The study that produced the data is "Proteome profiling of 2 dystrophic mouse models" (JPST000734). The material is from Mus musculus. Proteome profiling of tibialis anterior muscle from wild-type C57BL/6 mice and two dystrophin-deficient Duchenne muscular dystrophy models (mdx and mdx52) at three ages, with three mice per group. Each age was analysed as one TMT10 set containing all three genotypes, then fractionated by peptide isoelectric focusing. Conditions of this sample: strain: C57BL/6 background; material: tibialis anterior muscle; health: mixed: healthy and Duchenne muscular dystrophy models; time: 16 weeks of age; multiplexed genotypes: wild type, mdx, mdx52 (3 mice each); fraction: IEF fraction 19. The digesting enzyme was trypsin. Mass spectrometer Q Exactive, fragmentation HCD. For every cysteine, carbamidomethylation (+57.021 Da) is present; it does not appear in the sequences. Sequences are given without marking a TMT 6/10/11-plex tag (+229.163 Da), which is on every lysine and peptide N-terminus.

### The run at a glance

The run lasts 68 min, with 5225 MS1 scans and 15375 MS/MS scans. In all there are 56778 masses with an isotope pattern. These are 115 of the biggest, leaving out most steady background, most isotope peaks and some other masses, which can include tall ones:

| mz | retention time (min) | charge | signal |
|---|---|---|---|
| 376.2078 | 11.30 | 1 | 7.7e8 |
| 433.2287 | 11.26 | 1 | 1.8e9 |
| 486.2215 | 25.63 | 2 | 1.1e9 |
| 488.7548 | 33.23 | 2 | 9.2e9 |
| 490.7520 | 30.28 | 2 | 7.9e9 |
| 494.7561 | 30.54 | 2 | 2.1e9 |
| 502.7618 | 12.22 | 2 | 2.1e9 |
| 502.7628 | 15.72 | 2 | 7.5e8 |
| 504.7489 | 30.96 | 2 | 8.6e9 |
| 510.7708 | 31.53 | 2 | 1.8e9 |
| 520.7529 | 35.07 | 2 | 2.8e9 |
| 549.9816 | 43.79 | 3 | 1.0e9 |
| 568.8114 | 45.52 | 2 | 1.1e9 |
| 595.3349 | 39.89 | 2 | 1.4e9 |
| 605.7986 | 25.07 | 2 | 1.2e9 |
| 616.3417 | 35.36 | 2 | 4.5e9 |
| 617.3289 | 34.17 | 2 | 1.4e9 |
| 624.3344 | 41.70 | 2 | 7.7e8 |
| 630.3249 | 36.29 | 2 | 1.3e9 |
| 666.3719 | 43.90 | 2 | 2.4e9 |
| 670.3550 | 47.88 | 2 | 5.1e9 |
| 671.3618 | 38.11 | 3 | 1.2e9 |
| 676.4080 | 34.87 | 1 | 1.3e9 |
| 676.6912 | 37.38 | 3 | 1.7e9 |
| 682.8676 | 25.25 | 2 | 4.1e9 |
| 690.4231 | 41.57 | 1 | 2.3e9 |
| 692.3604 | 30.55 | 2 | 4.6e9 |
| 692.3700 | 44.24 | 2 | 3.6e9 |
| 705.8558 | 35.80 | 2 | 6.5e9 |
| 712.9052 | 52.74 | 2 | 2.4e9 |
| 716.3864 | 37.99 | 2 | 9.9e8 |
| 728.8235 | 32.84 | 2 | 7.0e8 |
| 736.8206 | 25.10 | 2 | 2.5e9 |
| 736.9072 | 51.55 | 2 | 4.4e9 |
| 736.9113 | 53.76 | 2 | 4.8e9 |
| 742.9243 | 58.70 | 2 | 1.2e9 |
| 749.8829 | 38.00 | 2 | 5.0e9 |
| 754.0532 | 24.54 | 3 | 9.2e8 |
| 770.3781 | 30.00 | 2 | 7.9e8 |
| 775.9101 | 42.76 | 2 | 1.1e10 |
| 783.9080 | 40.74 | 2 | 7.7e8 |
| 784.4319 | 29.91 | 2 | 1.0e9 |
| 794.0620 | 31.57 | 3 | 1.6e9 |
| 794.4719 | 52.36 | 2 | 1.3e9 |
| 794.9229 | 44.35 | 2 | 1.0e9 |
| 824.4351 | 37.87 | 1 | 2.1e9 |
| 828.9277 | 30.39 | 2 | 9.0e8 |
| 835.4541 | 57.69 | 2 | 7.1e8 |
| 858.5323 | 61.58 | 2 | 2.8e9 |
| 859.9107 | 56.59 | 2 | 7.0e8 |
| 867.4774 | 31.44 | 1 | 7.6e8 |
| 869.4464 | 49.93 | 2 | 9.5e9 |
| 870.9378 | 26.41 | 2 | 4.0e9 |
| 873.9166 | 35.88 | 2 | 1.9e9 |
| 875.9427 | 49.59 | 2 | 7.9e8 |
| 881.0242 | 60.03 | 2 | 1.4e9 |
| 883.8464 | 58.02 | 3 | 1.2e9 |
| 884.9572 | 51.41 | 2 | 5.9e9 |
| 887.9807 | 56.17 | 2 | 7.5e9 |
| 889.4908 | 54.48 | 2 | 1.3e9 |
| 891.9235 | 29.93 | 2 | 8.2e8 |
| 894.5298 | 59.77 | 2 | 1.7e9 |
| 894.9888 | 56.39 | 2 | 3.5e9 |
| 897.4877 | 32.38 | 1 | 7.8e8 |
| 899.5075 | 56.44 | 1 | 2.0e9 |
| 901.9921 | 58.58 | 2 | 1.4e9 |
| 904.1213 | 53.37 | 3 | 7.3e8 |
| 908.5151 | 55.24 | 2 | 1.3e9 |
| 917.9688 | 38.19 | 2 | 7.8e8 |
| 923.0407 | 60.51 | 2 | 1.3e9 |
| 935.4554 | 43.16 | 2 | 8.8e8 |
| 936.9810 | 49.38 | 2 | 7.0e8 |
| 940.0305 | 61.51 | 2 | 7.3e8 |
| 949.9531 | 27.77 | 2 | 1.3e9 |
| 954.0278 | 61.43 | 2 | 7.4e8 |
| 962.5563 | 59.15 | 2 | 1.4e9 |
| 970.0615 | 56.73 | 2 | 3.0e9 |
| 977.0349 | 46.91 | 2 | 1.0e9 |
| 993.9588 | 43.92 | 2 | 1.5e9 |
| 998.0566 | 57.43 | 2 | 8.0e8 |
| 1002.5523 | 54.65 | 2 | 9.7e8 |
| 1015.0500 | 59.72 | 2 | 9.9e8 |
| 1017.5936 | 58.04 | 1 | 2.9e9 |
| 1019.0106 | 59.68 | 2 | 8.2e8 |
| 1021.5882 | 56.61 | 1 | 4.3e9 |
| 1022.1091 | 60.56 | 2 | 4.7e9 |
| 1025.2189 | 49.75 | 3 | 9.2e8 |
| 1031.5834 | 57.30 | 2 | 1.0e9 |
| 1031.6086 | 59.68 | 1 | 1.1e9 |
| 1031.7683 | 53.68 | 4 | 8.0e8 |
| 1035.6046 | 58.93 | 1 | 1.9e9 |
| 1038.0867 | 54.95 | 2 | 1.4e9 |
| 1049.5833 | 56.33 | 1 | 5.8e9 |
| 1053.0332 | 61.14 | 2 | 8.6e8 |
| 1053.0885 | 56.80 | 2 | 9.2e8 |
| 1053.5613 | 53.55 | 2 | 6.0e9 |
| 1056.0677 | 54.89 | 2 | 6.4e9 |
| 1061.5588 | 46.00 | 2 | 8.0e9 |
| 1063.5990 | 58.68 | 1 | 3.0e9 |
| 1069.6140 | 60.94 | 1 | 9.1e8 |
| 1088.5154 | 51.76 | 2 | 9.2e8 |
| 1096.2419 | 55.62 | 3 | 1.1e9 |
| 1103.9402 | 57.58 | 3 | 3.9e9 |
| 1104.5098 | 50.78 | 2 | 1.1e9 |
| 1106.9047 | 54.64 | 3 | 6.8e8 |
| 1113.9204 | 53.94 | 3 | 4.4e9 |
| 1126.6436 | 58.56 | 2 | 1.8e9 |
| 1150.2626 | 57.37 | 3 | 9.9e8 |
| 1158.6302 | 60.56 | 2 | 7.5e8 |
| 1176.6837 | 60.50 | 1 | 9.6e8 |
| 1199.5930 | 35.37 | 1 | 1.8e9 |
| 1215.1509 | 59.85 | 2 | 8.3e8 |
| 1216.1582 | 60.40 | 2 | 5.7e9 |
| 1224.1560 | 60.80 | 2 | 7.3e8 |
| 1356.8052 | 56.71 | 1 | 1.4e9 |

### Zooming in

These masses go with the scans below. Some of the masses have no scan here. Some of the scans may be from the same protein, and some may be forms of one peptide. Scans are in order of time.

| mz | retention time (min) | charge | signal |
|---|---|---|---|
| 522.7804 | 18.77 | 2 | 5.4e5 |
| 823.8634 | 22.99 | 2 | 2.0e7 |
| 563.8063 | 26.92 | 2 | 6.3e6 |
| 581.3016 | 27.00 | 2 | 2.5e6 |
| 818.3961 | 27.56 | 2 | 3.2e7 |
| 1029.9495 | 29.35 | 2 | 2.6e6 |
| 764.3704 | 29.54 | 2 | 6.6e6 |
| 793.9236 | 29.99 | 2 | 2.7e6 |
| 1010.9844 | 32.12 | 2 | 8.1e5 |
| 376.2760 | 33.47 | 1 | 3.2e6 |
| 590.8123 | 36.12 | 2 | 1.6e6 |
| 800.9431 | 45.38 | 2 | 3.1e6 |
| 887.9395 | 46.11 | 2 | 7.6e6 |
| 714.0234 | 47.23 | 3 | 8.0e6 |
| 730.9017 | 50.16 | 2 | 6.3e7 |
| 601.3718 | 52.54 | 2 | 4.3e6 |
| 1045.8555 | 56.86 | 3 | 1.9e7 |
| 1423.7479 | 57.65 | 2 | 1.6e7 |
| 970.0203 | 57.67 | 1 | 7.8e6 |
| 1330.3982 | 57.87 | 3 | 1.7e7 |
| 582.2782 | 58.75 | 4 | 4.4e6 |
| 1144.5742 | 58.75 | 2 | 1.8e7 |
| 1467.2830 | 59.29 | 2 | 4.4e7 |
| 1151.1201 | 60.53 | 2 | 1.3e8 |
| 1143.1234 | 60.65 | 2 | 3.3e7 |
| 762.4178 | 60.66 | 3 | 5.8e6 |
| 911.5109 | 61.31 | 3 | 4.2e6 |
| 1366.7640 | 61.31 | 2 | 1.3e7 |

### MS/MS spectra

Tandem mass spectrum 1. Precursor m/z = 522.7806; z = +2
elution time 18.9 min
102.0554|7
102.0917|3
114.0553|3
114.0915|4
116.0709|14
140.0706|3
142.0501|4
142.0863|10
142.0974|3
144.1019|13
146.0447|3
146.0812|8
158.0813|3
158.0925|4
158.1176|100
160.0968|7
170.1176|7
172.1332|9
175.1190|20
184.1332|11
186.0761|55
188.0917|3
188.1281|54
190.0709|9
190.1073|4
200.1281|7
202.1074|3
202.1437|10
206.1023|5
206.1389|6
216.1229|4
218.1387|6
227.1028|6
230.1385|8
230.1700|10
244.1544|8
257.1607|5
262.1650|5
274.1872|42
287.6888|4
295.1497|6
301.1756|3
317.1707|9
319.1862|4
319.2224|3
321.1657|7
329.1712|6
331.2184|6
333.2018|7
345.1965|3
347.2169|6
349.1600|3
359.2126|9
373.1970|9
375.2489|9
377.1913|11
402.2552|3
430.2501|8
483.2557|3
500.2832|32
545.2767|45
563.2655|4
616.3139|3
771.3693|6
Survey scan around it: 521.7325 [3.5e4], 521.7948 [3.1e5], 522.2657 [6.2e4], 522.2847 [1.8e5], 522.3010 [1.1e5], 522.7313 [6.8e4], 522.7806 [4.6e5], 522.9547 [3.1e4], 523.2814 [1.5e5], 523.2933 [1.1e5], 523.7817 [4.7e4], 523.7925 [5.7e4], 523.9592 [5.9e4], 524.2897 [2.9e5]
Candidate peptides:
* EADPEVR (prob. 90%)
Marked peaks: y1 at 175.1190, y2 at 274.1872, y4 at 500.2832, b1 at 359.2126, b2 at 430.2501, b3 at 545.2767, b5 at 771.3693, y1-NH3 at 158.0925, y2-NH3 at 257.1607, y4-NH3 at 483.2557, a1 at 331.2184, a2 at 402.2552, immonium E at 102.0554, cleaved tag at 230.1700

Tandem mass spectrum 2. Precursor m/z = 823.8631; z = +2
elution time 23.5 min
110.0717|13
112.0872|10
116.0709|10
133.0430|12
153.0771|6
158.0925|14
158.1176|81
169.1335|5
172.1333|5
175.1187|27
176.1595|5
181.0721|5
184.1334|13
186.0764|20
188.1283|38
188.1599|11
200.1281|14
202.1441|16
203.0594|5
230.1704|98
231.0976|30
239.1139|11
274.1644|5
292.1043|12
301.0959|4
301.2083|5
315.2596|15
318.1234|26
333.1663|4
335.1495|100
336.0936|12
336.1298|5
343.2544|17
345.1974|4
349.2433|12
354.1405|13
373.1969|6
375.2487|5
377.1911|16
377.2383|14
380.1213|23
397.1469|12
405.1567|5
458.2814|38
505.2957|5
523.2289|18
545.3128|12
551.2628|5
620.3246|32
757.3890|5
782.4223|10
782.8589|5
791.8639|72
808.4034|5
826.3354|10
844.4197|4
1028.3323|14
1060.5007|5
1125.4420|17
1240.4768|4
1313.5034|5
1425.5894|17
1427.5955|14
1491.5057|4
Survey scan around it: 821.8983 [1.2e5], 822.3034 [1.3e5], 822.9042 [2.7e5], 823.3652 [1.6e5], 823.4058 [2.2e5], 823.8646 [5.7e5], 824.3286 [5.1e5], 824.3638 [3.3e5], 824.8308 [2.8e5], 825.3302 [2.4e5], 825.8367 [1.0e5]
Candidate peptides:
* LDSM(ox)ESSETSCR (prob. 99%)
Marked peaks: y1 at 175.1187, y2 at 335.1495, y4 at 523.2289, y7 at 826.3354, b1 at 343.2544, b2 at 458.2814, b3 at 545.3128, y1-NH3 at 158.0925, y2-NH3 at 318.1234, y3-NH3 at 405.1567, y10-CH4SO at 1125.4420, y11-CH4SO at 1240.4768, b5-CH4SO at 757.3890, b6-CH4SO at 844.4197, b8-CH4SO at 1060.5007, a1 at 315.2596, precursor-CH4SO++ at 791.8639, immonium R-NH3 at 112.0872, immonium C(cam) at 133.0430, cleaved tag at 230.1704

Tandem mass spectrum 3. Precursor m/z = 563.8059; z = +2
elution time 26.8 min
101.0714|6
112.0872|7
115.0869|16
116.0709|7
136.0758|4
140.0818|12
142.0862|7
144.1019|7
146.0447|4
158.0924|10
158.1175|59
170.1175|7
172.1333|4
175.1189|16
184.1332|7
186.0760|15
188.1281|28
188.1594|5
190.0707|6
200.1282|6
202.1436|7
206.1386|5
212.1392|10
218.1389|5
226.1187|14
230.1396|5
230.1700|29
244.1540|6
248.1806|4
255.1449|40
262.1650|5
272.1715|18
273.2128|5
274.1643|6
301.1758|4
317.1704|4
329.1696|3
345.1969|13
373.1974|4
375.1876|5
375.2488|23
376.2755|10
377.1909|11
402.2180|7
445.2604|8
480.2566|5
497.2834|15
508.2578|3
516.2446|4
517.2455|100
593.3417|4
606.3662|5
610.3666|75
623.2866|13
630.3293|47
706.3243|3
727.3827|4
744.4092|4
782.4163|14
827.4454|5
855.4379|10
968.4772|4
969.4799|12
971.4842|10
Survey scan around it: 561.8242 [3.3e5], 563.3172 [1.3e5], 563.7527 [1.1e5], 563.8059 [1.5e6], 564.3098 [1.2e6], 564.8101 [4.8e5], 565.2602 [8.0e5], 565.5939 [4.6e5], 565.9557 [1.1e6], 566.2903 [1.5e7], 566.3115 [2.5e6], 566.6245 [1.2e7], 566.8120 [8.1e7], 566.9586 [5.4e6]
Candidate peptides:
* DGDLPQPR (prob. 99%)
Marked peaks: y1 at 175.1189, y2 at 272.1715, y4 at 497.2834, y5 at 610.3666, y7 at 782.4163, b1 at 345.1969, b2 at 402.2180, b3 at 517.2455, b4 at 630.3293, b5 at 727.3827, b6 at 855.4379, y1-NH3 at 158.0924, y2-NH3 at 255.1449, y4-NH3 at 480.2566, y5-NH3 at 593.3417, a6 at 827.4454, int(PQ) at 226.1187, immonium Q at 101.0714, immonium R-NH3 at 112.0872, cleaved tag at 230.1700

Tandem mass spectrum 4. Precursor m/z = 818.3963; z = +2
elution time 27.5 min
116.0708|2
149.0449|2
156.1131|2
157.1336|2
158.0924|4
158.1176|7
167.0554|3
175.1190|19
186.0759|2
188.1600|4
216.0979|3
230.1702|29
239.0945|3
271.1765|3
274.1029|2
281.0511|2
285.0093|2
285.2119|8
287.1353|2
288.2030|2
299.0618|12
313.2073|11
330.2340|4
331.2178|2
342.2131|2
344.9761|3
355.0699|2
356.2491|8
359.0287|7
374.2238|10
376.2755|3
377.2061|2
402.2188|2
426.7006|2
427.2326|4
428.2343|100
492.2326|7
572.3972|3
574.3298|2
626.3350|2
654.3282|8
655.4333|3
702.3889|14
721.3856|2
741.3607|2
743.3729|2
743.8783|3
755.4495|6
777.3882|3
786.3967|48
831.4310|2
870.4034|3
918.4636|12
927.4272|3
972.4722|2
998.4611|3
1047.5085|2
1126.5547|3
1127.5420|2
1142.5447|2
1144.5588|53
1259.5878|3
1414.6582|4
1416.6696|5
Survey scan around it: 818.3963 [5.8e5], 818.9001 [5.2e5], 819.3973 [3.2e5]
Candidate peptides:
* M(ox)DPESEGASQALR (prob. 99%)
Marked peaks: y1 at 175.1190, y2 at 288.2030, y5 at 574.3298, y7 at 702.3889, y8 at 831.4310, y9 at 918.4636, y10 at 1047.5085, y11 at 1144.5588, y12 at 1259.5878, b1 at 377.2061, b2 at 492.2326, y1-NH3 at 158.0924, y2-NH3 at 271.1765, y3-NH3 at 342.2131, y11-H2O at 1126.5547, y11-NH3 at 1127.5420, b2-CH4SO at 428.2343, b4-CH4SO at 654.3282, b5-CH4SO at 741.3607, b6-CH4SO at 870.4034, b7-CH4SO at 927.4272, b8-CH4SO at 998.4611, precursor-CH4SO++ at 786.3967, int(GAS) at 216.0979, int(SEG) at 274.1029, int(ASQ) at 287.1353, cleaved tag at 230.1702

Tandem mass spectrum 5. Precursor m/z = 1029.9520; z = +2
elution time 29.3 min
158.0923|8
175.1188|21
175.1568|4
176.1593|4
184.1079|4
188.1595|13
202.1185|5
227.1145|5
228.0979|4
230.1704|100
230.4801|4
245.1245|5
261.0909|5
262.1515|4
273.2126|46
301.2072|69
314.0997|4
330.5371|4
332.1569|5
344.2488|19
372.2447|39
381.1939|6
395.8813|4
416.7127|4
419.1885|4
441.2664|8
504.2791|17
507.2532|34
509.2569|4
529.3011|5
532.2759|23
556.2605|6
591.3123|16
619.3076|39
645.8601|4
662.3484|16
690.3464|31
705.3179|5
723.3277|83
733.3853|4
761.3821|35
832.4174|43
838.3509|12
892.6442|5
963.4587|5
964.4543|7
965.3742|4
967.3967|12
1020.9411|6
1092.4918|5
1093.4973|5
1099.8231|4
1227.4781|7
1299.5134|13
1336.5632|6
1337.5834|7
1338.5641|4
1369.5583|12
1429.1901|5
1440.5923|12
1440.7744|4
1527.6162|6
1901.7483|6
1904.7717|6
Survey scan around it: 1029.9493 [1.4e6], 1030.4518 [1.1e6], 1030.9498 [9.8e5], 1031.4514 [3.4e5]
Candidate peptides:
* AACSAAAMEEDSEASSSR (prob. 99%)
Marked peaks: y1 at 175.1188, y2 at 262.1515, y5 at 507.2532, y7 at 723.3277, y8 at 838.3509, y9 at 967.3967, y11 at 1227.4781, y13 at 1369.5583, y14 at 1440.5923, y15 at 1527.6162, b1 at 301.2072, b2 at 372.2447, b3 at 532.2759, b4 at 619.3076, b5 at 690.3464, b6 at 761.3821, b7 at 832.4174, b8 at 963.4587, b11 at 1336.5632, y1-NH3 at 158.0923, y2-NH3 at 245.1245, y3-NH3 at 332.1569, y4-NH3 at 419.1885, y7-H2O at 705.3179, a1 at 273.2126, a2 at 344.2488, a3 at 504.2791, a4 at 591.3123, a5 at 662.3484, a6 at 733.3853, precursor-H2O++ at 1020.9411, int(ME) at 261.0909, cleaved tag at 230.1704

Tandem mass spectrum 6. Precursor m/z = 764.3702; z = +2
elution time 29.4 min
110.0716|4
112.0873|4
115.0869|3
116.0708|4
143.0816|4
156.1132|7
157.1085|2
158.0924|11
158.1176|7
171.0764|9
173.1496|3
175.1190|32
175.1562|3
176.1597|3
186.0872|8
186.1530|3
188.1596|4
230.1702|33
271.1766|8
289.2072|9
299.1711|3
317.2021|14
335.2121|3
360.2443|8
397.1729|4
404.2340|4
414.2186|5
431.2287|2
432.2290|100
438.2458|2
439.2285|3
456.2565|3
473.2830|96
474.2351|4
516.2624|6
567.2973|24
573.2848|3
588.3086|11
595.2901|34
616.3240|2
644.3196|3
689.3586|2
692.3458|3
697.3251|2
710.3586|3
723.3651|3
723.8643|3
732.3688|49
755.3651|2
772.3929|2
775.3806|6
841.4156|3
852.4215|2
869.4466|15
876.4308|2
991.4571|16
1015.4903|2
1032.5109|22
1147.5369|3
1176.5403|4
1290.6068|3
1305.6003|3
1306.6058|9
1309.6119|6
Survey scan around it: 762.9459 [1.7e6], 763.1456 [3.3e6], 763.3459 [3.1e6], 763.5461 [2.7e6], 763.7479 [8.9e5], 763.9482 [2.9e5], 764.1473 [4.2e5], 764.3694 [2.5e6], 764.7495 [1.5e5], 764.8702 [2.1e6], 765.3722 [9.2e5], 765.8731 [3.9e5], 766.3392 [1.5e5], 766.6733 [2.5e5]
Candidate peptides:
* SDYPM(ox)TDGQLR (prob. 99%)
Marked peaks: y1 at 175.1190, y4 at 473.2830, y5 at 588.3086, y6 at 689.3586, b1 at 317.2021, b2 at 432.2290, b3 at 595.2901, b4 at 692.3458, y1-H2O at 157.1085, y1-NH3 at 158.0924, y2-NH3 at 271.1766, y4-NH3 at 456.2565, y7-CH4SO at 772.3929, y8-CH4SO at 869.4466, y9-CH4SO at 1032.5109, y10-CH4SO at 1147.5369, b2-H2O at 414.2186, b5-CH4SO at 775.3806, b6-CH4SO at 876.4308, b7-CH4SO at 991.4571, b9-CH4SO at 1176.5403, a1 at 289.2072, a2 at 404.2340, a3 at 567.2973, precursor-CH4SO++ at 732.3688, precursor-H2O++ at 755.3651, int(GQ) at 186.0872, int(GQL) at 299.1711, immonium R-NH3 at 112.0873, cleaved tag at 230.1702

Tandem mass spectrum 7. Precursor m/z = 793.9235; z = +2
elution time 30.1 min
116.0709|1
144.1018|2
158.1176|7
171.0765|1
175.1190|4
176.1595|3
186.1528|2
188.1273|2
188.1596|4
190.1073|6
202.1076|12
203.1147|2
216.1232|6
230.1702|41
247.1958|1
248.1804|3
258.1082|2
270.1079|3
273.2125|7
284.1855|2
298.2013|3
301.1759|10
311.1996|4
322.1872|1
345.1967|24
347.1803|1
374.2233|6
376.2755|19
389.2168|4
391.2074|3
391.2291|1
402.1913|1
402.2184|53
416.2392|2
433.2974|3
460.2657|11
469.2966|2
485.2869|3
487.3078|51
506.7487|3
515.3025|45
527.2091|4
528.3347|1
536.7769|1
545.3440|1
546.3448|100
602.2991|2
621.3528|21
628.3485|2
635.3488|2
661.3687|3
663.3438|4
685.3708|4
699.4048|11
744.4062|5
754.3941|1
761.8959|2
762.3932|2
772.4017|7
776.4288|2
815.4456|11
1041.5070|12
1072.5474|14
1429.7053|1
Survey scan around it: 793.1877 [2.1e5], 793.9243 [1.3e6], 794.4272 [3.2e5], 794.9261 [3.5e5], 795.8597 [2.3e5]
Candidate peptides:
* DGIP(ox)GSPGDP(ox)GK (prob. 90%)
Marked peaks: y1 at 376.2755, y2 at 433.2974, y3 at 546.3448, y4 at 661.3687, y6 at 815.4456, y9 at 1072.5474, y9++ at 536.7769, b1 at 345.1967, b2 at 402.2184, b3 at 515.3025, b4 at 628.3485, b5 at 685.3708, b6 at 772.4017, b9 at 1041.5070, y3-H2O at 528.3347, b6-H2O at 754.3941, a2 at 374.2233, a3 at 487.3078, a6 at 744.4062, int(P(ox)G) at 171.0765, int(P(ox)GS) at 258.1082, int(PGD) at 270.1079, int(P(ox)GSPGD) at 527.2091, cleaved tag at 230.1702

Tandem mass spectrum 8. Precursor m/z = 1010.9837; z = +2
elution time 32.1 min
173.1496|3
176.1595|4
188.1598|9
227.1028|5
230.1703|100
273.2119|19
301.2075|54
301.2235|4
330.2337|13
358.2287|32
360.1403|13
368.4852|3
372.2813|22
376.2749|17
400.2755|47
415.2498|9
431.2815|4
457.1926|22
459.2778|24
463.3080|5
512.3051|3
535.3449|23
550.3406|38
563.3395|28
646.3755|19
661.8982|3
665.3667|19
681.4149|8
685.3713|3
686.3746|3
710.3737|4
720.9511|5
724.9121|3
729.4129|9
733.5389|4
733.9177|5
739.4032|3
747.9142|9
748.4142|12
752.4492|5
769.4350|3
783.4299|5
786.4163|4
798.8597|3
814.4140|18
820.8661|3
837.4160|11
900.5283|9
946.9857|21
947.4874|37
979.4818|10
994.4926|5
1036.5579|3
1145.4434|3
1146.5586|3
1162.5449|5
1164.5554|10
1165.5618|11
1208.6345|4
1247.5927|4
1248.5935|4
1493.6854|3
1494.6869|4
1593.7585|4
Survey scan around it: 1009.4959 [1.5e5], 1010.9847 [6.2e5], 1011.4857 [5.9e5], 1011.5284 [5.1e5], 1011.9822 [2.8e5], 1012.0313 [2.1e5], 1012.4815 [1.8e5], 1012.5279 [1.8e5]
Candidate peptides:
* AVYM(ox)M(ox)PTEGDDSSK (prob. 99%)
Marked peaks: y1 at 376.2749, y2 at 463.3080, y3 at 550.3406, y4 at 665.3667, y6 at 837.4160, y9 at 1164.5554, b1 at 301.2075, b2 at 400.2755, b3 at 563.3395, b4 at 710.3737, y10-CH4SO at 1247.5927, b4-CH4SO at 646.3755, a1 at 273.2119, a2 at 372.2813, a3 at 535.3449, cleaved tag at 230.1703, y9 13C at 1165.5618, y10-CH4SO 13C at 1248.5935

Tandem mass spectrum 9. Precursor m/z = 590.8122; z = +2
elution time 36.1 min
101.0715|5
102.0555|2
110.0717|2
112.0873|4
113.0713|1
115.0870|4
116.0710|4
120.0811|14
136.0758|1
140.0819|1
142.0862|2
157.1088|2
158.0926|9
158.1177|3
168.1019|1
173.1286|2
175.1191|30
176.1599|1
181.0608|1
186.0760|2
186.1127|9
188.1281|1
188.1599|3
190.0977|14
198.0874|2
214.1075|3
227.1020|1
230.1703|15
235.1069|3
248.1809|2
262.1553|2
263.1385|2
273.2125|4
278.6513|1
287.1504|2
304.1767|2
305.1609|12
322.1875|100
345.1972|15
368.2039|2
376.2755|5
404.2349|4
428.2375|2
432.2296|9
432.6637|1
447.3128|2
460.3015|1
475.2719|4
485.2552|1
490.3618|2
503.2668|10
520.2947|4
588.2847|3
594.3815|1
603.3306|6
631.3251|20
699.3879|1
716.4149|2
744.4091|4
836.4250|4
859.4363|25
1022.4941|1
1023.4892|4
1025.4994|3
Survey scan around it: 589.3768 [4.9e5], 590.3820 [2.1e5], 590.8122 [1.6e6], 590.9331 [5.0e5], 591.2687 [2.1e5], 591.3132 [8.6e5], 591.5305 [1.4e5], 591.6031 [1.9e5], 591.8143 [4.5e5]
Candidate peptides:
* DSAQLDFR (prob. 99%)
Marked peaks: y1 at 175.1191, y2 at 322.1875, y7 at 836.4250, b1 at 345.1972, b2 at 432.2296, b3 at 503.2668, b4 at 631.3251, b5 at 744.4091, b6 at 859.4363, y1-H2O at 157.1088, y1-NH3 at 158.0926, y2-H2O at 304.1767, y2-NH3 at 305.1609, b3-H2O at 485.2552, a2 at 404.2349, a3 at 475.2719, a4 at 603.3306, a5 at 716.4149, immonium Q at 101.0715, immonium R-NH3 at 112.0873, immonium F at 120.0811, cleaved tag at 230.1703

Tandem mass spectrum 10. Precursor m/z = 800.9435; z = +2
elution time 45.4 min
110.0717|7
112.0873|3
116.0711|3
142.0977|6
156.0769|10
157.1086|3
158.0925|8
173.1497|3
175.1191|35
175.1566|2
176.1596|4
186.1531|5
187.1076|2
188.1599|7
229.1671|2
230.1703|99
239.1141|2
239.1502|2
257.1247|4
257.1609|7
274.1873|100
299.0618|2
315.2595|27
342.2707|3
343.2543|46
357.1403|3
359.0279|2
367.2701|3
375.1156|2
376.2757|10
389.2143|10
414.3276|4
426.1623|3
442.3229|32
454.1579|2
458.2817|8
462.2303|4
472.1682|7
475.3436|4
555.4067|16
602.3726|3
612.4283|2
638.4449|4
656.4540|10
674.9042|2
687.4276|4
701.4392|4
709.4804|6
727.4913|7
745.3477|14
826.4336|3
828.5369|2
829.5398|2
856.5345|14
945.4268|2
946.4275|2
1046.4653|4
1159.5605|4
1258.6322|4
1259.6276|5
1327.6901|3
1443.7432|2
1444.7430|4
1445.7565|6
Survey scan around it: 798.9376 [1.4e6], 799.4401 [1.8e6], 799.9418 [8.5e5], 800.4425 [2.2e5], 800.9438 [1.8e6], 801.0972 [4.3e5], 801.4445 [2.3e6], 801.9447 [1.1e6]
Candidate peptides:
* IVLTAEPSGDDVR (prob. 99%)
Marked peaks: y1 at 175.1191, y2 at 274.1873, y3 at 389.2143, y7 at 745.3477, y9 at 945.4268, y10 at 1046.4653, y11 at 1159.5605, y12 at 1258.6322, b1 at 343.2543, b2 at 442.3229, b3 at 555.4067, b4 at 656.4540, b5 at 727.4913, b6 at 856.5345, b11 at 1327.6901, y1-H2O at 157.1086, y1-NH3 at 158.0925, y2-NH3 at 257.1609, b4-H2O at 638.4449, b5-H2O at 709.4804, a1 at 315.2595, a2 at 414.3276, a6 at 828.5369, int(PSGD) at 357.1403, int(SGDD) at 375.1156, int(PSGDD) at 472.1682, immonium R-NH3 at 112.0873, cleaved tag at 230.1703, y9 13C at 946.4275, y12 13C at 1259.6276

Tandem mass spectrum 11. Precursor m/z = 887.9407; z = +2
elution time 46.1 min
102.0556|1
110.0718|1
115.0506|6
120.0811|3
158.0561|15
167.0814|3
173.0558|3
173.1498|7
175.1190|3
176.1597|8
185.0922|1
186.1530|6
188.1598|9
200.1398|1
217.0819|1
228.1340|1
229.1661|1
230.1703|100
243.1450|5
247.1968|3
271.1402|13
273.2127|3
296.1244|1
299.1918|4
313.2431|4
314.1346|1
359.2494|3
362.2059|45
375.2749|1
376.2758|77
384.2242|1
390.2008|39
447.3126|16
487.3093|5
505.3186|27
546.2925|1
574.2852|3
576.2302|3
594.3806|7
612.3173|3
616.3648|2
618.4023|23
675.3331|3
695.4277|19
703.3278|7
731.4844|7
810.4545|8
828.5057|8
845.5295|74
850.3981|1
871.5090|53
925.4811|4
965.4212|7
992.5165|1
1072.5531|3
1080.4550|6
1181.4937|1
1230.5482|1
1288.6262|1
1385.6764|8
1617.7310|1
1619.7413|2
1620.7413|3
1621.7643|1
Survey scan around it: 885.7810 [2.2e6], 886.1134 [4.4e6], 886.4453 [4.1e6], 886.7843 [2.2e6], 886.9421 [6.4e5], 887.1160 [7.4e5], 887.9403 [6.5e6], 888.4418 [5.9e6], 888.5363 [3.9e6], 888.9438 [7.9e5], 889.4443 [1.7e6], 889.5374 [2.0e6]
Candidate peptides:
* CPSEFDDTFAK (prob. 99%)
Marked peaks: y1 at 376.2758, y2 at 447.3126, y3 at 594.3806, y4 at 695.4277, y5 at 810.4545, y6 at 925.4811, y7 at 1072.5531, y9 at 1288.6262, y10 at 1385.6764, b1 at 390.2008, b3 at 574.2852, b4 at 703.3278, b5 at 850.3981, b6 at 965.4212, b7 at 1080.4550, b8 at 1181.4937, y1-NH3 at 359.2494, a1 at 362.2059, a3 at 546.2925, a4 at 675.3331, int(PSE-H2O) at 296.1244, int(PSE) at 314.1346, int(PSEFD) at 576.2302, immonium E at 102.0556, immonium F at 120.0811, cleaved tag at 230.1703

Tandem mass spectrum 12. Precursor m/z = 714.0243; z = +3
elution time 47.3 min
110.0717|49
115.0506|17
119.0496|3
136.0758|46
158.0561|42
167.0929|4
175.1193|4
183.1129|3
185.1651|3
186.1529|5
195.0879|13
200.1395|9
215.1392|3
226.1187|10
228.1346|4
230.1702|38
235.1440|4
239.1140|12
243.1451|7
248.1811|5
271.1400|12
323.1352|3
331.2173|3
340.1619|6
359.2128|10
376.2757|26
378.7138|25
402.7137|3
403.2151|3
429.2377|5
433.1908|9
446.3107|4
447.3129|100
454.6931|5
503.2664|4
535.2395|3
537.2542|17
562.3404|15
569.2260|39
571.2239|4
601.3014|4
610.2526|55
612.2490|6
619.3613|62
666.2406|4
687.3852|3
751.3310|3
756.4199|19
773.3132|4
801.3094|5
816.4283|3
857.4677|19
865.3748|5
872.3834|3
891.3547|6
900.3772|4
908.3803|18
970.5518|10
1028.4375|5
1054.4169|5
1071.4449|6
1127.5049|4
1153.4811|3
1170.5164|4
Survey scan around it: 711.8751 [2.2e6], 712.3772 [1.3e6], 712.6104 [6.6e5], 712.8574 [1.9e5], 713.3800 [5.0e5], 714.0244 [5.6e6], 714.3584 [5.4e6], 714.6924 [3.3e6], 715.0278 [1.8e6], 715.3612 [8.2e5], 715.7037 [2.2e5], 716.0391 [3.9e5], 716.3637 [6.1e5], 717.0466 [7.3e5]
Candidate peptides: none found

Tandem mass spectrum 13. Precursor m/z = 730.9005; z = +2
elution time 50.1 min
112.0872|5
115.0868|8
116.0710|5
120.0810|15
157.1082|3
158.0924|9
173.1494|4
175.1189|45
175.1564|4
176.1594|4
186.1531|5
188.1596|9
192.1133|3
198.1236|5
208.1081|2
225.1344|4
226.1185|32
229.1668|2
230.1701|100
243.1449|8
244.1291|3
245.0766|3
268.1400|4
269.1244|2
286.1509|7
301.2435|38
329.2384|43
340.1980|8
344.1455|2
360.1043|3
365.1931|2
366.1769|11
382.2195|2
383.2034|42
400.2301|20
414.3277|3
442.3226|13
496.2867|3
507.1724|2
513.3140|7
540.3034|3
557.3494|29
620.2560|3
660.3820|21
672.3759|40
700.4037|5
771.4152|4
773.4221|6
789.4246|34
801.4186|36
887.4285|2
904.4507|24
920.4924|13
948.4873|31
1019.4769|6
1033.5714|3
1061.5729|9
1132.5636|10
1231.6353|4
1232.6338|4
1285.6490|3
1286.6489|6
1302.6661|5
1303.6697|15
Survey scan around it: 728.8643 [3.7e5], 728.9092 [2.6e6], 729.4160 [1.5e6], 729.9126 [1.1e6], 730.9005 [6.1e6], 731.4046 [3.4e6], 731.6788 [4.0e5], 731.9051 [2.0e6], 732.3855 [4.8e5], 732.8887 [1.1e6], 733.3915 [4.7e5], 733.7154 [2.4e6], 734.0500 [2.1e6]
Candidate peptides:
* VIDDEFLPQR (prob. 99%)
Marked peaks: y1 at 175.1189, y3 at 400.2301, y4 at 513.3140, y5 at 660.3820, y6 at 789.4246, y7 at 904.4507, y8 at 1019.4769, y9 at 1132.5636, b1 at 329.2384, b2 at 442.3226, b3 at 557.3494, b4 at 672.3759, b5 at 801.4186, b6 at 948.4873, b7 at 1061.5729, y1-H2O at 157.1082, y1-NH3 at 158.0924, y2-NH3 at 286.1509, y3-H2O at 382.2195, y3-NH3 at 383.2034, y4-NH3 at 496.2867, y6-H2O at 771.4152, y7-NH3 at 887.4285, a1 at 301.2435, a2 at 414.3277, a5 at 773.4221, a6 at 920.4924, a7 at 1033.5714, int(PQ-CO) at 198.1236, int(PQ) at 226.1185, int(DE) at 245.0766, int(IDD) at 344.1455, int(DDE) at 360.1043, int(DDEF) at 507.1724, immonium R-NH3 at 112.0872, immonium F at 120.0810, cleaved tag at 230.1701

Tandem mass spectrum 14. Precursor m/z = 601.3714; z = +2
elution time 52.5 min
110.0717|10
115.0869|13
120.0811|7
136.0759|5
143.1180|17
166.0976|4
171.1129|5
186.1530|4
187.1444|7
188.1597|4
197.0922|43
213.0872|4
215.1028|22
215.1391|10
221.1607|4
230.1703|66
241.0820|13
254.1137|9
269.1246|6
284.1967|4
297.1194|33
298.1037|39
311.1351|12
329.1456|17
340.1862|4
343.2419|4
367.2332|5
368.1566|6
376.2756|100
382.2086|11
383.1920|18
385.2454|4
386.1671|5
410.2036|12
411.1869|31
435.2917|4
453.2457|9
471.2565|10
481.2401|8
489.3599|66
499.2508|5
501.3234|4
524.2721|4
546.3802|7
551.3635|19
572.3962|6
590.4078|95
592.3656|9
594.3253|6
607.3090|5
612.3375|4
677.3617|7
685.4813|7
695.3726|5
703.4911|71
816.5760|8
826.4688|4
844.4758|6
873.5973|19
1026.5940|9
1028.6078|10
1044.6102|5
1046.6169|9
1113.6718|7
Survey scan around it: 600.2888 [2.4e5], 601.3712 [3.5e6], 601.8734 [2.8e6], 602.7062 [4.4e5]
Candidate peptides: no confident match

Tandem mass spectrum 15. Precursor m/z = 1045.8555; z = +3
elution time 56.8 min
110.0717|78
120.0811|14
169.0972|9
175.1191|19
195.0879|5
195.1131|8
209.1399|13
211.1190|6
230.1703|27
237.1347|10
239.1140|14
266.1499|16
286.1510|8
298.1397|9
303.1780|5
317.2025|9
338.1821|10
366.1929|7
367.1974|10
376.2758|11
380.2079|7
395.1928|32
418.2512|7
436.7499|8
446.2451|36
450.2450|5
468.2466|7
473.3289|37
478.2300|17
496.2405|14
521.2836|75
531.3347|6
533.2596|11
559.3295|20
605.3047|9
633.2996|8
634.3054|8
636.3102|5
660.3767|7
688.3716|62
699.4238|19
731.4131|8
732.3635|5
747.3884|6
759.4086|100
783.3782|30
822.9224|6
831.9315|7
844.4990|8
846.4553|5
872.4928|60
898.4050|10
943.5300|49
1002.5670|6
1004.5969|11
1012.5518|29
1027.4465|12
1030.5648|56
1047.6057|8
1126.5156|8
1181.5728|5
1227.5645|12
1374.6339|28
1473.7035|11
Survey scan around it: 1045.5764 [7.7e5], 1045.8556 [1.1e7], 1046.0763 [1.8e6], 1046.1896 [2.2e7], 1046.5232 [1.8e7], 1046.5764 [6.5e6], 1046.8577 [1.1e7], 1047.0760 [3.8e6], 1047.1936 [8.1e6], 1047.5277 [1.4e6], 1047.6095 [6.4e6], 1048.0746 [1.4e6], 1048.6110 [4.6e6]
Candidate peptides:
* SELEAIASPPAETHVFTVEDFDAFQR (prob. 99%)
Marked peaks: y1 at 175.1191, y2 at 303.1780, y3 at 450.2450, y4 at 521.2836, y5 at 636.3102, y6 at 783.3782, y7 at 898.4050, y8 at 1027.4465, y9 at 1126.5156, y10 at 1227.5645, y11 at 1374.6339, y12 at 1473.7035, b1 at 317.2025, b2 at 446.2451, b3 at 559.3295, b4 at 688.3716, b5 at 759.4086, b6 at 872.4928, b7 at 943.5300, b8 at 1030.5648, b14++ at 831.9315, y2-NH3 at 286.1510, b8-H2O at 1012.5518, b14-H2O++ at 822.9224, a2 at 418.2512, a3 at 531.3347, a4 at 660.3767, a5 at 731.4131, a6 at 844.4990, a8 at 1002.5670, int(PA) at 169.0972, int(PP) at 195.1131, int(HV-CO) at 209.1399, int(TH-CO) at 211.1190, int(HV) at 237.1347, int(TH) at 239.1140, int(PPA) at 266.1499, int(PAE) at 298.1397, int(THV) at 338.1821, int(PPAE) at 395.1928, int(PPAET) at 496.2405, int(PPAETH) at 633.2996, immonium H at 110.0717, immonium F at 120.0811, cleaved tag at 230.1703

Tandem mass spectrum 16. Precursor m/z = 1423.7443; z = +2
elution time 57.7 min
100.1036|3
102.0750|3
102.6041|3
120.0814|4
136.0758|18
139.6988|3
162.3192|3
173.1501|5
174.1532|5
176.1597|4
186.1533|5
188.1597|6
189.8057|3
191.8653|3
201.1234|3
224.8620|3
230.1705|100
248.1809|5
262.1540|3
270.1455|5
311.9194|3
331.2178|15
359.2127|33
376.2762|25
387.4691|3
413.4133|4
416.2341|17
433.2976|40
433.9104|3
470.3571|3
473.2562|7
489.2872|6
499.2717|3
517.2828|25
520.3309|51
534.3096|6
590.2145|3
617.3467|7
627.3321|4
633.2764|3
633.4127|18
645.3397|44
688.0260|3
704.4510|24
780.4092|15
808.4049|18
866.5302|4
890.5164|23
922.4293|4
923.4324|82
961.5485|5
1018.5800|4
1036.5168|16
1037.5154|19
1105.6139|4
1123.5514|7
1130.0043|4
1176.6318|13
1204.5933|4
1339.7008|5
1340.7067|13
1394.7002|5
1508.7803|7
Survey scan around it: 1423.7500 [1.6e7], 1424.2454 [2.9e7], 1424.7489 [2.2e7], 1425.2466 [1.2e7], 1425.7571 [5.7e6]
Candidate peptides:
* EGTQYDLSVTALYASGAGEALSGK (prob. 99%)
Marked peaks: y1 at 376.2762, y2 at 433.2976, y3 at 520.3309, y4 at 633.4127, y5 at 704.4510, y7 at 890.5164, y8 at 961.5485, y9 at 1018.5800, y10 at 1105.6139, y11 at 1176.6318, y12 at 1339.7008, b1 at 359.2127, b2 at 416.2341, b3 at 517.2828, b4 at 645.3397, b5 at 808.4049, b6 at 923.4324, b7 at 1036.5168, b8 at 1123.5514, b11 at 1394.7002, b3-H2O at 499.2717, b4-H2O at 627.3321, a1 at 331.2178, a3 at 489.2872, a4 at 617.3467, a5 at 780.4092, int(LS) at 201.1234, immonium Y at 136.0758, cleaved tag at 230.1705, b7 13C at 1037.5154

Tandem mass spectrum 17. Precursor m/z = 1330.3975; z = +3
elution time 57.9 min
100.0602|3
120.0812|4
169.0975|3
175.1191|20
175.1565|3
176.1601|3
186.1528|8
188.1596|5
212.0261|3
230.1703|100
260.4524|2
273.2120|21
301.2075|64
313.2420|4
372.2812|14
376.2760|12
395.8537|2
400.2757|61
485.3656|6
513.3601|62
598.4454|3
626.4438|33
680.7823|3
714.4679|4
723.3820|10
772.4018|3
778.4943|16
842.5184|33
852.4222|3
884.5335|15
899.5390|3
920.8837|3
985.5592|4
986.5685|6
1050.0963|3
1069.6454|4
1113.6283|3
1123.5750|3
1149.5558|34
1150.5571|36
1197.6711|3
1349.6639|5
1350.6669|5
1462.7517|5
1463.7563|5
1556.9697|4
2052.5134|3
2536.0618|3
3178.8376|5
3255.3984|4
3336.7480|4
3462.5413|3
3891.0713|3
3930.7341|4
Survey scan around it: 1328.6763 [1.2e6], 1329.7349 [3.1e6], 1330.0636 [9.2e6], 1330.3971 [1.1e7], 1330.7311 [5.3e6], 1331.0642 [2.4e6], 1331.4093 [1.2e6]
Candidate peptides:
* AVLITDGSVLKPDSDQQVSILTVPAEESGSFAVR picked at isotope +2 (prob. 98%)
Marked peaks: y1 at 175.1191, y7 at 723.3820, y8 at 852.4222, y11 at 1149.5558, y13 at 1349.6639, y14 at 1462.7517, b1 at 301.2075, b2 at 400.2757, b3 at 513.3601, b4 at 626.4438, b6 at 842.5184, b7 at 899.5390, b8 at 986.5685, b11++ at 778.4943, b13++ at 884.5335, b15++ at 985.5592, b17++ at 1113.6283, b19-H2O++ at 1197.6711, a1 at 273.2120, a2 at 372.2812, a3 at 485.3656, a4 at 598.4454, int(PA) at 169.0975, immonium F at 120.0812, cleaved tag at 230.1703, y11 13C at 1150.5571, y13 13C at 1350.6669, y14 13C at 1463.7563

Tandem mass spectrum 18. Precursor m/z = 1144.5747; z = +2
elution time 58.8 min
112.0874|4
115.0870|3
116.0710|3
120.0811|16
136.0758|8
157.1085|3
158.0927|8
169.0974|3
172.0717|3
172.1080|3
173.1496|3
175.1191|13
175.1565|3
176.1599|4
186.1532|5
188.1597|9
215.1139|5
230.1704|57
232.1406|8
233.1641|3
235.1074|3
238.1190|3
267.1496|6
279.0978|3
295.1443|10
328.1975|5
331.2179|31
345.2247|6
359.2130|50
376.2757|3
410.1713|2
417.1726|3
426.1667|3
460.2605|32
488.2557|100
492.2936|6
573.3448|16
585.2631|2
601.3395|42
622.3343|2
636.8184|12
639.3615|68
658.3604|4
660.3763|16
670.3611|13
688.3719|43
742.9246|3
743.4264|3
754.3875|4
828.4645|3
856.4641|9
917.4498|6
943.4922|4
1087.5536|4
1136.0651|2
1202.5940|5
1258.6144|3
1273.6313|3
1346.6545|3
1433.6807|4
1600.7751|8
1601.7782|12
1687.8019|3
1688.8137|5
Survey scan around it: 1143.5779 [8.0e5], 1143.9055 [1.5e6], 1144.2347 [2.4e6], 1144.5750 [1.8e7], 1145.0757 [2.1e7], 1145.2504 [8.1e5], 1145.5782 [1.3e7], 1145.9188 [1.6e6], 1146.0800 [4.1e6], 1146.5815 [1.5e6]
Candidate peptides:
* EELSPASSGNAVYDFFIGR (prob. 99%)
Marked peaks: y1 at 175.1191, y2 at 232.1406, y3 at 345.2247, y4 at 492.2936, y5 at 639.3615, y6 at 754.3875, y7 at 917.4498, y11 at 1258.6144, y15 at 1600.7751, y16 at 1687.8019, b1 at 359.2130, b2 at 488.2557, b3 at 601.3395, b4 at 688.3719, b6 at 856.4641, b7 at 943.4922, b9 at 1087.5536, y1-H2O at 157.1085, y1-NH3 at 158.0927, y2-NH3 at 215.1139, y3-NH3 at 328.1975, y5-NH3 at 622.3343, b4-H2O at 670.3611, a1 at 331.2179, a2 at 460.2605, a3 at 573.3448, a4 at 660.3763, a6 at 828.4645, precursor-NH3++ at 1136.0651, int(PA) at 169.0974, int(GN) at 172.0717, int(FF-CO) at 267.1496, int(YD) at 279.0978, int(FF) at 295.1443, int(DFF) at 410.1713, int(YDF) at 426.1667, immonium R-NH3 at 112.0874, immonium F at 120.0811, immonium Y at 136.0758, cleaved tag at 230.1704, y15 13C at 1601.7782, y16 13C at 1688.8137

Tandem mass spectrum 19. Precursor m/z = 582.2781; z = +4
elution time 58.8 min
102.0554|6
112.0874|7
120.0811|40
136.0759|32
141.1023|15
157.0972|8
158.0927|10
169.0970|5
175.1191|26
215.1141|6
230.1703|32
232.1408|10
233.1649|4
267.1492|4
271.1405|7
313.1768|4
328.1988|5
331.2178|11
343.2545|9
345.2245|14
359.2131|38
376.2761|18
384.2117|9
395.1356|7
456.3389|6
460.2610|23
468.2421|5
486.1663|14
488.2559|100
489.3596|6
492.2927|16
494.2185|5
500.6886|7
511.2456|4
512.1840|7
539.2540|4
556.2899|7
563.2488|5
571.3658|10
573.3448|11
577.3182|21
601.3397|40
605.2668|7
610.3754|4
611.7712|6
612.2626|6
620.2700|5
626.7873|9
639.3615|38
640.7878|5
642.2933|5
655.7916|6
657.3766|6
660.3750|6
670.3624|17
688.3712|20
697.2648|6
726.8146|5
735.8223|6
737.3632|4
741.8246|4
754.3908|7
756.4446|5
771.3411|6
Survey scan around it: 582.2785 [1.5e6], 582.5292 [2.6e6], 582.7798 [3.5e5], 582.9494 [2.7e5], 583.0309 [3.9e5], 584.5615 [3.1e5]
Against scan 18, this peptide measures about 37.95 Da heavier. Shared peaks include that scan's b2, b3, b4, y1, y2, y3, y4 and y5.
Candidate peptides:
* EELSPASSGNAVYDFFIGR and a calcium ion in place of two protons (+37.947 Da), position not fixed by the fragments (prob. 90%)
Marked peaks: y1 at 175.1191, y2 at 232.1408, y3 at 345.2245, y4 at 492.2927, y5 at 639.3615, y13++ at 735.8223, y14++ at 771.3411, b1 at 359.2131, b2 at 488.2559, b3 at 601.3397, b4 at 688.3712, y1-NH3 at 158.0927, y2-NH3 at 215.1141, y3-NH3 at 328.1988, y13-H2O++ at 726.8146, b4-H2O at 670.3624, a1 at 331.2178, a2 at 460.2610, a3 at 573.3448, a4 at 660.3750, int(PA-CO) at 141.1023, int(PA) at 169.0970, immonium E at 102.0554, immonium R-NH3 at 112.0874, immonium F at 120.0811, immonium Y at 136.0759, cleaved tag at 230.1703

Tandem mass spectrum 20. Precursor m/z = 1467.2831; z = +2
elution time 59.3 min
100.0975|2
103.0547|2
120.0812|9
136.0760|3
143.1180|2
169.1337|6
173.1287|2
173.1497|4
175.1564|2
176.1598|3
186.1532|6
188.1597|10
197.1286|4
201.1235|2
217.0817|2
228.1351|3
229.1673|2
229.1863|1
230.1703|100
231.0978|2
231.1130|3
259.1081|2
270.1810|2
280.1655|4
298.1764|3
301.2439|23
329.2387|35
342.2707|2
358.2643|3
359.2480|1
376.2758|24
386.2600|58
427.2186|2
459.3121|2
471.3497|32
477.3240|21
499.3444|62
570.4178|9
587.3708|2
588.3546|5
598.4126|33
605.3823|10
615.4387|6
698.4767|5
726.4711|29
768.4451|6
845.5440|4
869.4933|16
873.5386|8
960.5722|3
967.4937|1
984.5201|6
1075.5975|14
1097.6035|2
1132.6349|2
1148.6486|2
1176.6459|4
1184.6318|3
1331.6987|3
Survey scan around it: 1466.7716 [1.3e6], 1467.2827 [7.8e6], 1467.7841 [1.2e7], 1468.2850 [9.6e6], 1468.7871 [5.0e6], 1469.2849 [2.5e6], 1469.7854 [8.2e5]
Candidate peptides:
* VGLVQFSDTPVTEFSLDTYQTK (prob. 99%)
Marked peaks: y1 at 376.2758, y2 at 477.3240, y3 at 605.3823, y4 at 768.4451, y5 at 869.4933, y6 at 984.5201, y7 at 1097.6035, y8 at 1184.6318, y9 at 1331.6987, b1 at 329.2387, b2 at 386.2600, b3 at 499.3444, b4 at 598.4126, b5 at 726.4711, b6 at 873.5386, b7 at 960.5722, b8 at 1075.5975, b9 at 1176.6459, y1-NH3 at 359.2480, y2-H2O at 459.3121, y3-H2O at 587.3708, y3-NH3 at 588.3546, y6-NH3 at 967.4937, a1 at 301.2439, a2 at 358.2643, a3 at 471.3497, a4 at 570.4178, a5 at 698.4767, a6 at 845.5440, a9 at 1148.6486, int(PV-CO) at 169.1337, int(VT-CO) at 173.1287, int(PV) at 197.1286, int(VT) at 201.1235, int(DT) at 217.0817, int(VQ) at 228.1351, int(TE) at 231.0978, int(GLV) at 270.1810, int(TPV-H2O) at 280.1655, int(TPV) at 298.1764, int(PVTE) at 427.2186, immonium F at 120.0812, immonium Y at 136.0760, cleaved tag at 230.1703

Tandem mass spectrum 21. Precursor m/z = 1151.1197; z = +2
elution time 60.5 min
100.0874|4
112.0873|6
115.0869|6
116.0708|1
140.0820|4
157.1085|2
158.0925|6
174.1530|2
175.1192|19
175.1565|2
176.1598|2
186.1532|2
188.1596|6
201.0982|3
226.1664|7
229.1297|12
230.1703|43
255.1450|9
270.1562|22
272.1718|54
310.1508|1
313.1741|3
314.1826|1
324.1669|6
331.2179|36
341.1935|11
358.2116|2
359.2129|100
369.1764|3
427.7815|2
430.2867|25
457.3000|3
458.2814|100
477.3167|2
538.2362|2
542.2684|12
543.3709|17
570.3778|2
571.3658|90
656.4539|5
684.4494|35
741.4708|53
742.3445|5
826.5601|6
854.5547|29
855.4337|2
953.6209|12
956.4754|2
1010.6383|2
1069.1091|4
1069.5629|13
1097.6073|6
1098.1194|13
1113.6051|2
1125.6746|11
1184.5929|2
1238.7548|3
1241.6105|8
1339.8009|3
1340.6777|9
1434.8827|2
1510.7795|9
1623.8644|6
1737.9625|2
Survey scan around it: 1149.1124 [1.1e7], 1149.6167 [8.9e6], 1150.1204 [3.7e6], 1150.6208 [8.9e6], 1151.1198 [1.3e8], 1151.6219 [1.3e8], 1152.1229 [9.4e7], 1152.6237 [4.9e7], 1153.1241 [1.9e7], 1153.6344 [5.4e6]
Candidate peptides: no reliable match

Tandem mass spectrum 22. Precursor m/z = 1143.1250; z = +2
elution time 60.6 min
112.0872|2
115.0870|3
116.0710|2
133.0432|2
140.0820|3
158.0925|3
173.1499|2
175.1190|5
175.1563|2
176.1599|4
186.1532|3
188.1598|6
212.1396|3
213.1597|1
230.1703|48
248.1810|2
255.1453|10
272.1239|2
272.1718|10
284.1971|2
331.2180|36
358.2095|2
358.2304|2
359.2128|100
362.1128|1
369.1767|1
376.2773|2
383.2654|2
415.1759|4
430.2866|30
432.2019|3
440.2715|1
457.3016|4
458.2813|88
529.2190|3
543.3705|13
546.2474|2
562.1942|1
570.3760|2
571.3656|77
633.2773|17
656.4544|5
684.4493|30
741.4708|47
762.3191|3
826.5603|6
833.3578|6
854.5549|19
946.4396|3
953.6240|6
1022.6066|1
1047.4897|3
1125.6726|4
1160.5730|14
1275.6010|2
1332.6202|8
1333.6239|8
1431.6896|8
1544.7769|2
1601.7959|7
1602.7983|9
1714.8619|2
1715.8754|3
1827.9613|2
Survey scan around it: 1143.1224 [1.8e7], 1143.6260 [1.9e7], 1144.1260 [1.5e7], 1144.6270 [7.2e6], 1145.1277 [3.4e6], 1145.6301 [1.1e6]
Candidate peptides:
* EVLLGIVGDLTIAESNCPR (prob. 99%)
Marked peaks: y1 at 175.1190, y2 at 272.1718, y3 at 432.2019, y4 at 546.2474, y5 at 633.2773, y6 at 762.3191, y7 at 833.3578, y8 at 946.4396, y9 at 1047.4897, y10 at 1160.5730, y11 at 1275.6010, y12 at 1332.6202, y13 at 1431.6896, y14 at 1544.7769, y15 at 1601.7959, y17 at 1827.9613, b1 at 359.2128, b2 at 458.2813, b3 at 571.3656, b4 at 684.4493, b5 at 741.4708, b6 at 854.5549, b7 at 953.6240, b9 at 1125.6726, y1-NH3 at 158.0925, y2-NH3 at 255.1453, y3-NH3 at 415.1759, y4-NH3 at 529.2190, b2-H2O at 440.2715, a1 at 331.2180, a2 at 430.2866, a3 at 543.3705, a4 at 656.4544, a6 at 826.5603, int(VL) at 213.1597, int(VGD) at 272.1239, int(LLG) at 284.1971, int(SNC) at 362.1128, int(VLLG) at 383.2654, immonium R-NH3 at 112.0872, immonium C(cam) at 133.0432, cleaved tag at 230.1703, y12 13C at 1333.6239, y15 13C at 1602.7983

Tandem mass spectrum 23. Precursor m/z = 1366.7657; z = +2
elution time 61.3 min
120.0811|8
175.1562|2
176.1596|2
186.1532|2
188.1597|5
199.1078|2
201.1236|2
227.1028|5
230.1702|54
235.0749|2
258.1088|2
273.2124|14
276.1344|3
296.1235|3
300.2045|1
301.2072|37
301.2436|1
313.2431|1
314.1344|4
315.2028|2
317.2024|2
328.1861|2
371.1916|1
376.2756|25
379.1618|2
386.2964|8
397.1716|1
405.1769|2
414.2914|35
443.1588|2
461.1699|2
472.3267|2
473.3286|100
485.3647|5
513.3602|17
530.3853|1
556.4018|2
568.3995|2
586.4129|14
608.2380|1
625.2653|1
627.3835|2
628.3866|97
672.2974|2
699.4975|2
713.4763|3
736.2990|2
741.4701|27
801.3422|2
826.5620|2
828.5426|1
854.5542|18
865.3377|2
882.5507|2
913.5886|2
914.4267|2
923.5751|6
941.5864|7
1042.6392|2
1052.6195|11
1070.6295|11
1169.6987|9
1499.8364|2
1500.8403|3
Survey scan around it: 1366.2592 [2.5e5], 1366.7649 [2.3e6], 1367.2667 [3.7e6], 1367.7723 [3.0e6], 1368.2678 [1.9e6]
Candidate peptides:
* ALVDILSEVPESM(ox)FQEILPK (prob. 99%)
Marked peaks: y1 at 376.2756, y2 at 473.3286, y3 at 586.4129, y4 at 699.4975, y5 at 828.5426, b1 at 301.2072, b2 at 414.2914, b3 at 513.3602, b4 at 628.3866, b5 at 741.4701, b6 at 854.5542, b7 at 941.5864, b8 at 1070.6295, b9 at 1169.6987, y3-H2O at 568.3995, y11-CH4SO at 1499.8364, b7-H2O at 923.5751, b8-H2O at 1052.6195, a1 at 273.2124, a2 at 386.2964, a3 at 485.3647, a5 at 713.4763, a6 at 826.5620, a7 at 913.5886, a8 at 1042.6392, int(PE-CO) at 199.1078, int(LS) at 201.1236, int(PE) at 227.1028, int(SM(ox)) at 235.0749, int(QE) at 258.1088, int(FQ) at 276.1344, int(PES-H2O) at 296.1235, int(PES) at 314.1344, int(LVD) at 328.1861, int(QEI) at 371.1916, int(FQE) at 405.1769, int(PESM(ox)) at 461.1699, int(PESM(ox)F) at 608.2380, int(PESM(ox)FQ) at 736.2990, immonium F at 120.0811, cleaved tag at 230.1702, y11-CH4SO 13C at 1500.8403

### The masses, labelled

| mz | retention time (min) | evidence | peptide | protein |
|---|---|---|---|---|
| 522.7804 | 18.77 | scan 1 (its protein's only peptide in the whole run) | EADPEVR | Ipo4 (rests on one peptide) |
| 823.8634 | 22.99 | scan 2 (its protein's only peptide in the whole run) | LDSM(ox)ESSETSCR | Prkab2 (rests on one peptide) |
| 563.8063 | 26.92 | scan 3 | DGDLPQPR | Tpbgl |
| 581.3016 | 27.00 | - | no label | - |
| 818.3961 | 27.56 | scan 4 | M(ox)DPESEGASQALR | Pbxip1 |
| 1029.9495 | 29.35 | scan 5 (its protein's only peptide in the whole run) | AACSAAAMEEDSEASSSR | Ube3a (rests on one peptide) |
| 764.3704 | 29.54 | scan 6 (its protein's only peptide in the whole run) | SDYPM(ox)TDGQLR | Ubtd1 (or a close relative) (rests on one peptide) |
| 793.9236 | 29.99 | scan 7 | DGIP(ox)GSPGDP(ox)GK | Col6a3 |
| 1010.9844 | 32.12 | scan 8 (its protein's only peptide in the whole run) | AVYM(ox)M(ox)PTEGDDSSK | Usp7 (rests on one peptide) |
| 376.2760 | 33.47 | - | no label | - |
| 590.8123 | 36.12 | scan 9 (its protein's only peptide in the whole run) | DSAQLDFR | Rbm6 (rests on one peptide) |
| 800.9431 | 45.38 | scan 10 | IVLTAEPSGDDVR | Col6a3 |
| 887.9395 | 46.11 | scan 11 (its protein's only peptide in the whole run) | CPSEFDDTFAK | Tbc1d1 (rests on one peptide) |
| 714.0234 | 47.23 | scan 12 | no label | - |
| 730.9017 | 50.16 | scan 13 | VIDDEFLPQR | Map4 |
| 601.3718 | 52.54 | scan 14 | no label | - |
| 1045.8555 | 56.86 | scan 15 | SELEAIASPPAETHVFTVEDFDAFQR | Col12a1 |
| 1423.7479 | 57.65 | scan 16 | EGTQYDLSVTALYASGAGEALSGK | Col12a1 |
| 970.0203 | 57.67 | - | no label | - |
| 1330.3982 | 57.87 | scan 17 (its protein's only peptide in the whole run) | AVLITDGSVLKPDSDQQVSILTVPAEESGSFAVR picked at isotope +2 | Chm (rests on one peptide) |
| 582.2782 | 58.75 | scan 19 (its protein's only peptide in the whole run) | EELSPASSGNAVYDFFIGR, carrying a calcium ion in place of two protons (+37.947 Da) at an undetermined site | Lbr (rests on one peptide) |
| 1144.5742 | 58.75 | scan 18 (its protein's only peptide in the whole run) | EELSPASSGNAVYDFFIGR | Lbr (rests on one peptide) |
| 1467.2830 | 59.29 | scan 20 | VGLVQFSDTPVTEFSLDTYQTK | Col6a3 |
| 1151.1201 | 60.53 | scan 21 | no label | - |
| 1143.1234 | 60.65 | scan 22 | EVLLGIVGDLTIAESNCPR | Col6a3 |
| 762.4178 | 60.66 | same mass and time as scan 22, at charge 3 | EVLLGIVGDLTIAESNCPR | Col6a3 |
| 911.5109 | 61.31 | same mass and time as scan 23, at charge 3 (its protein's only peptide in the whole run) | ALVDILSEVPESM(ox)FQEILPK | Mybbp1a (rests on one peptide) |
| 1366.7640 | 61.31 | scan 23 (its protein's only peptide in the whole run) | ALVDILSEVPESM(ox)FQEILPK | Mybbp1a (rests on one peptide) |

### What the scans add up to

- Scans 7, 10, 20 and 22: 4 peptides of Collagen alpha-3(VI) chain (Col6a3, E9PWQ3). These scans cover residues 677-698, 1134-1146, 2182-2193 and 2420-2438 of its 3284 residues.
- Scans 15 and 16: 2 peptides of Collagen alpha-1(XII) chain (Col12a1, Q60847). These scans cover residues 582-607 and 875-898 of its 3120 residues.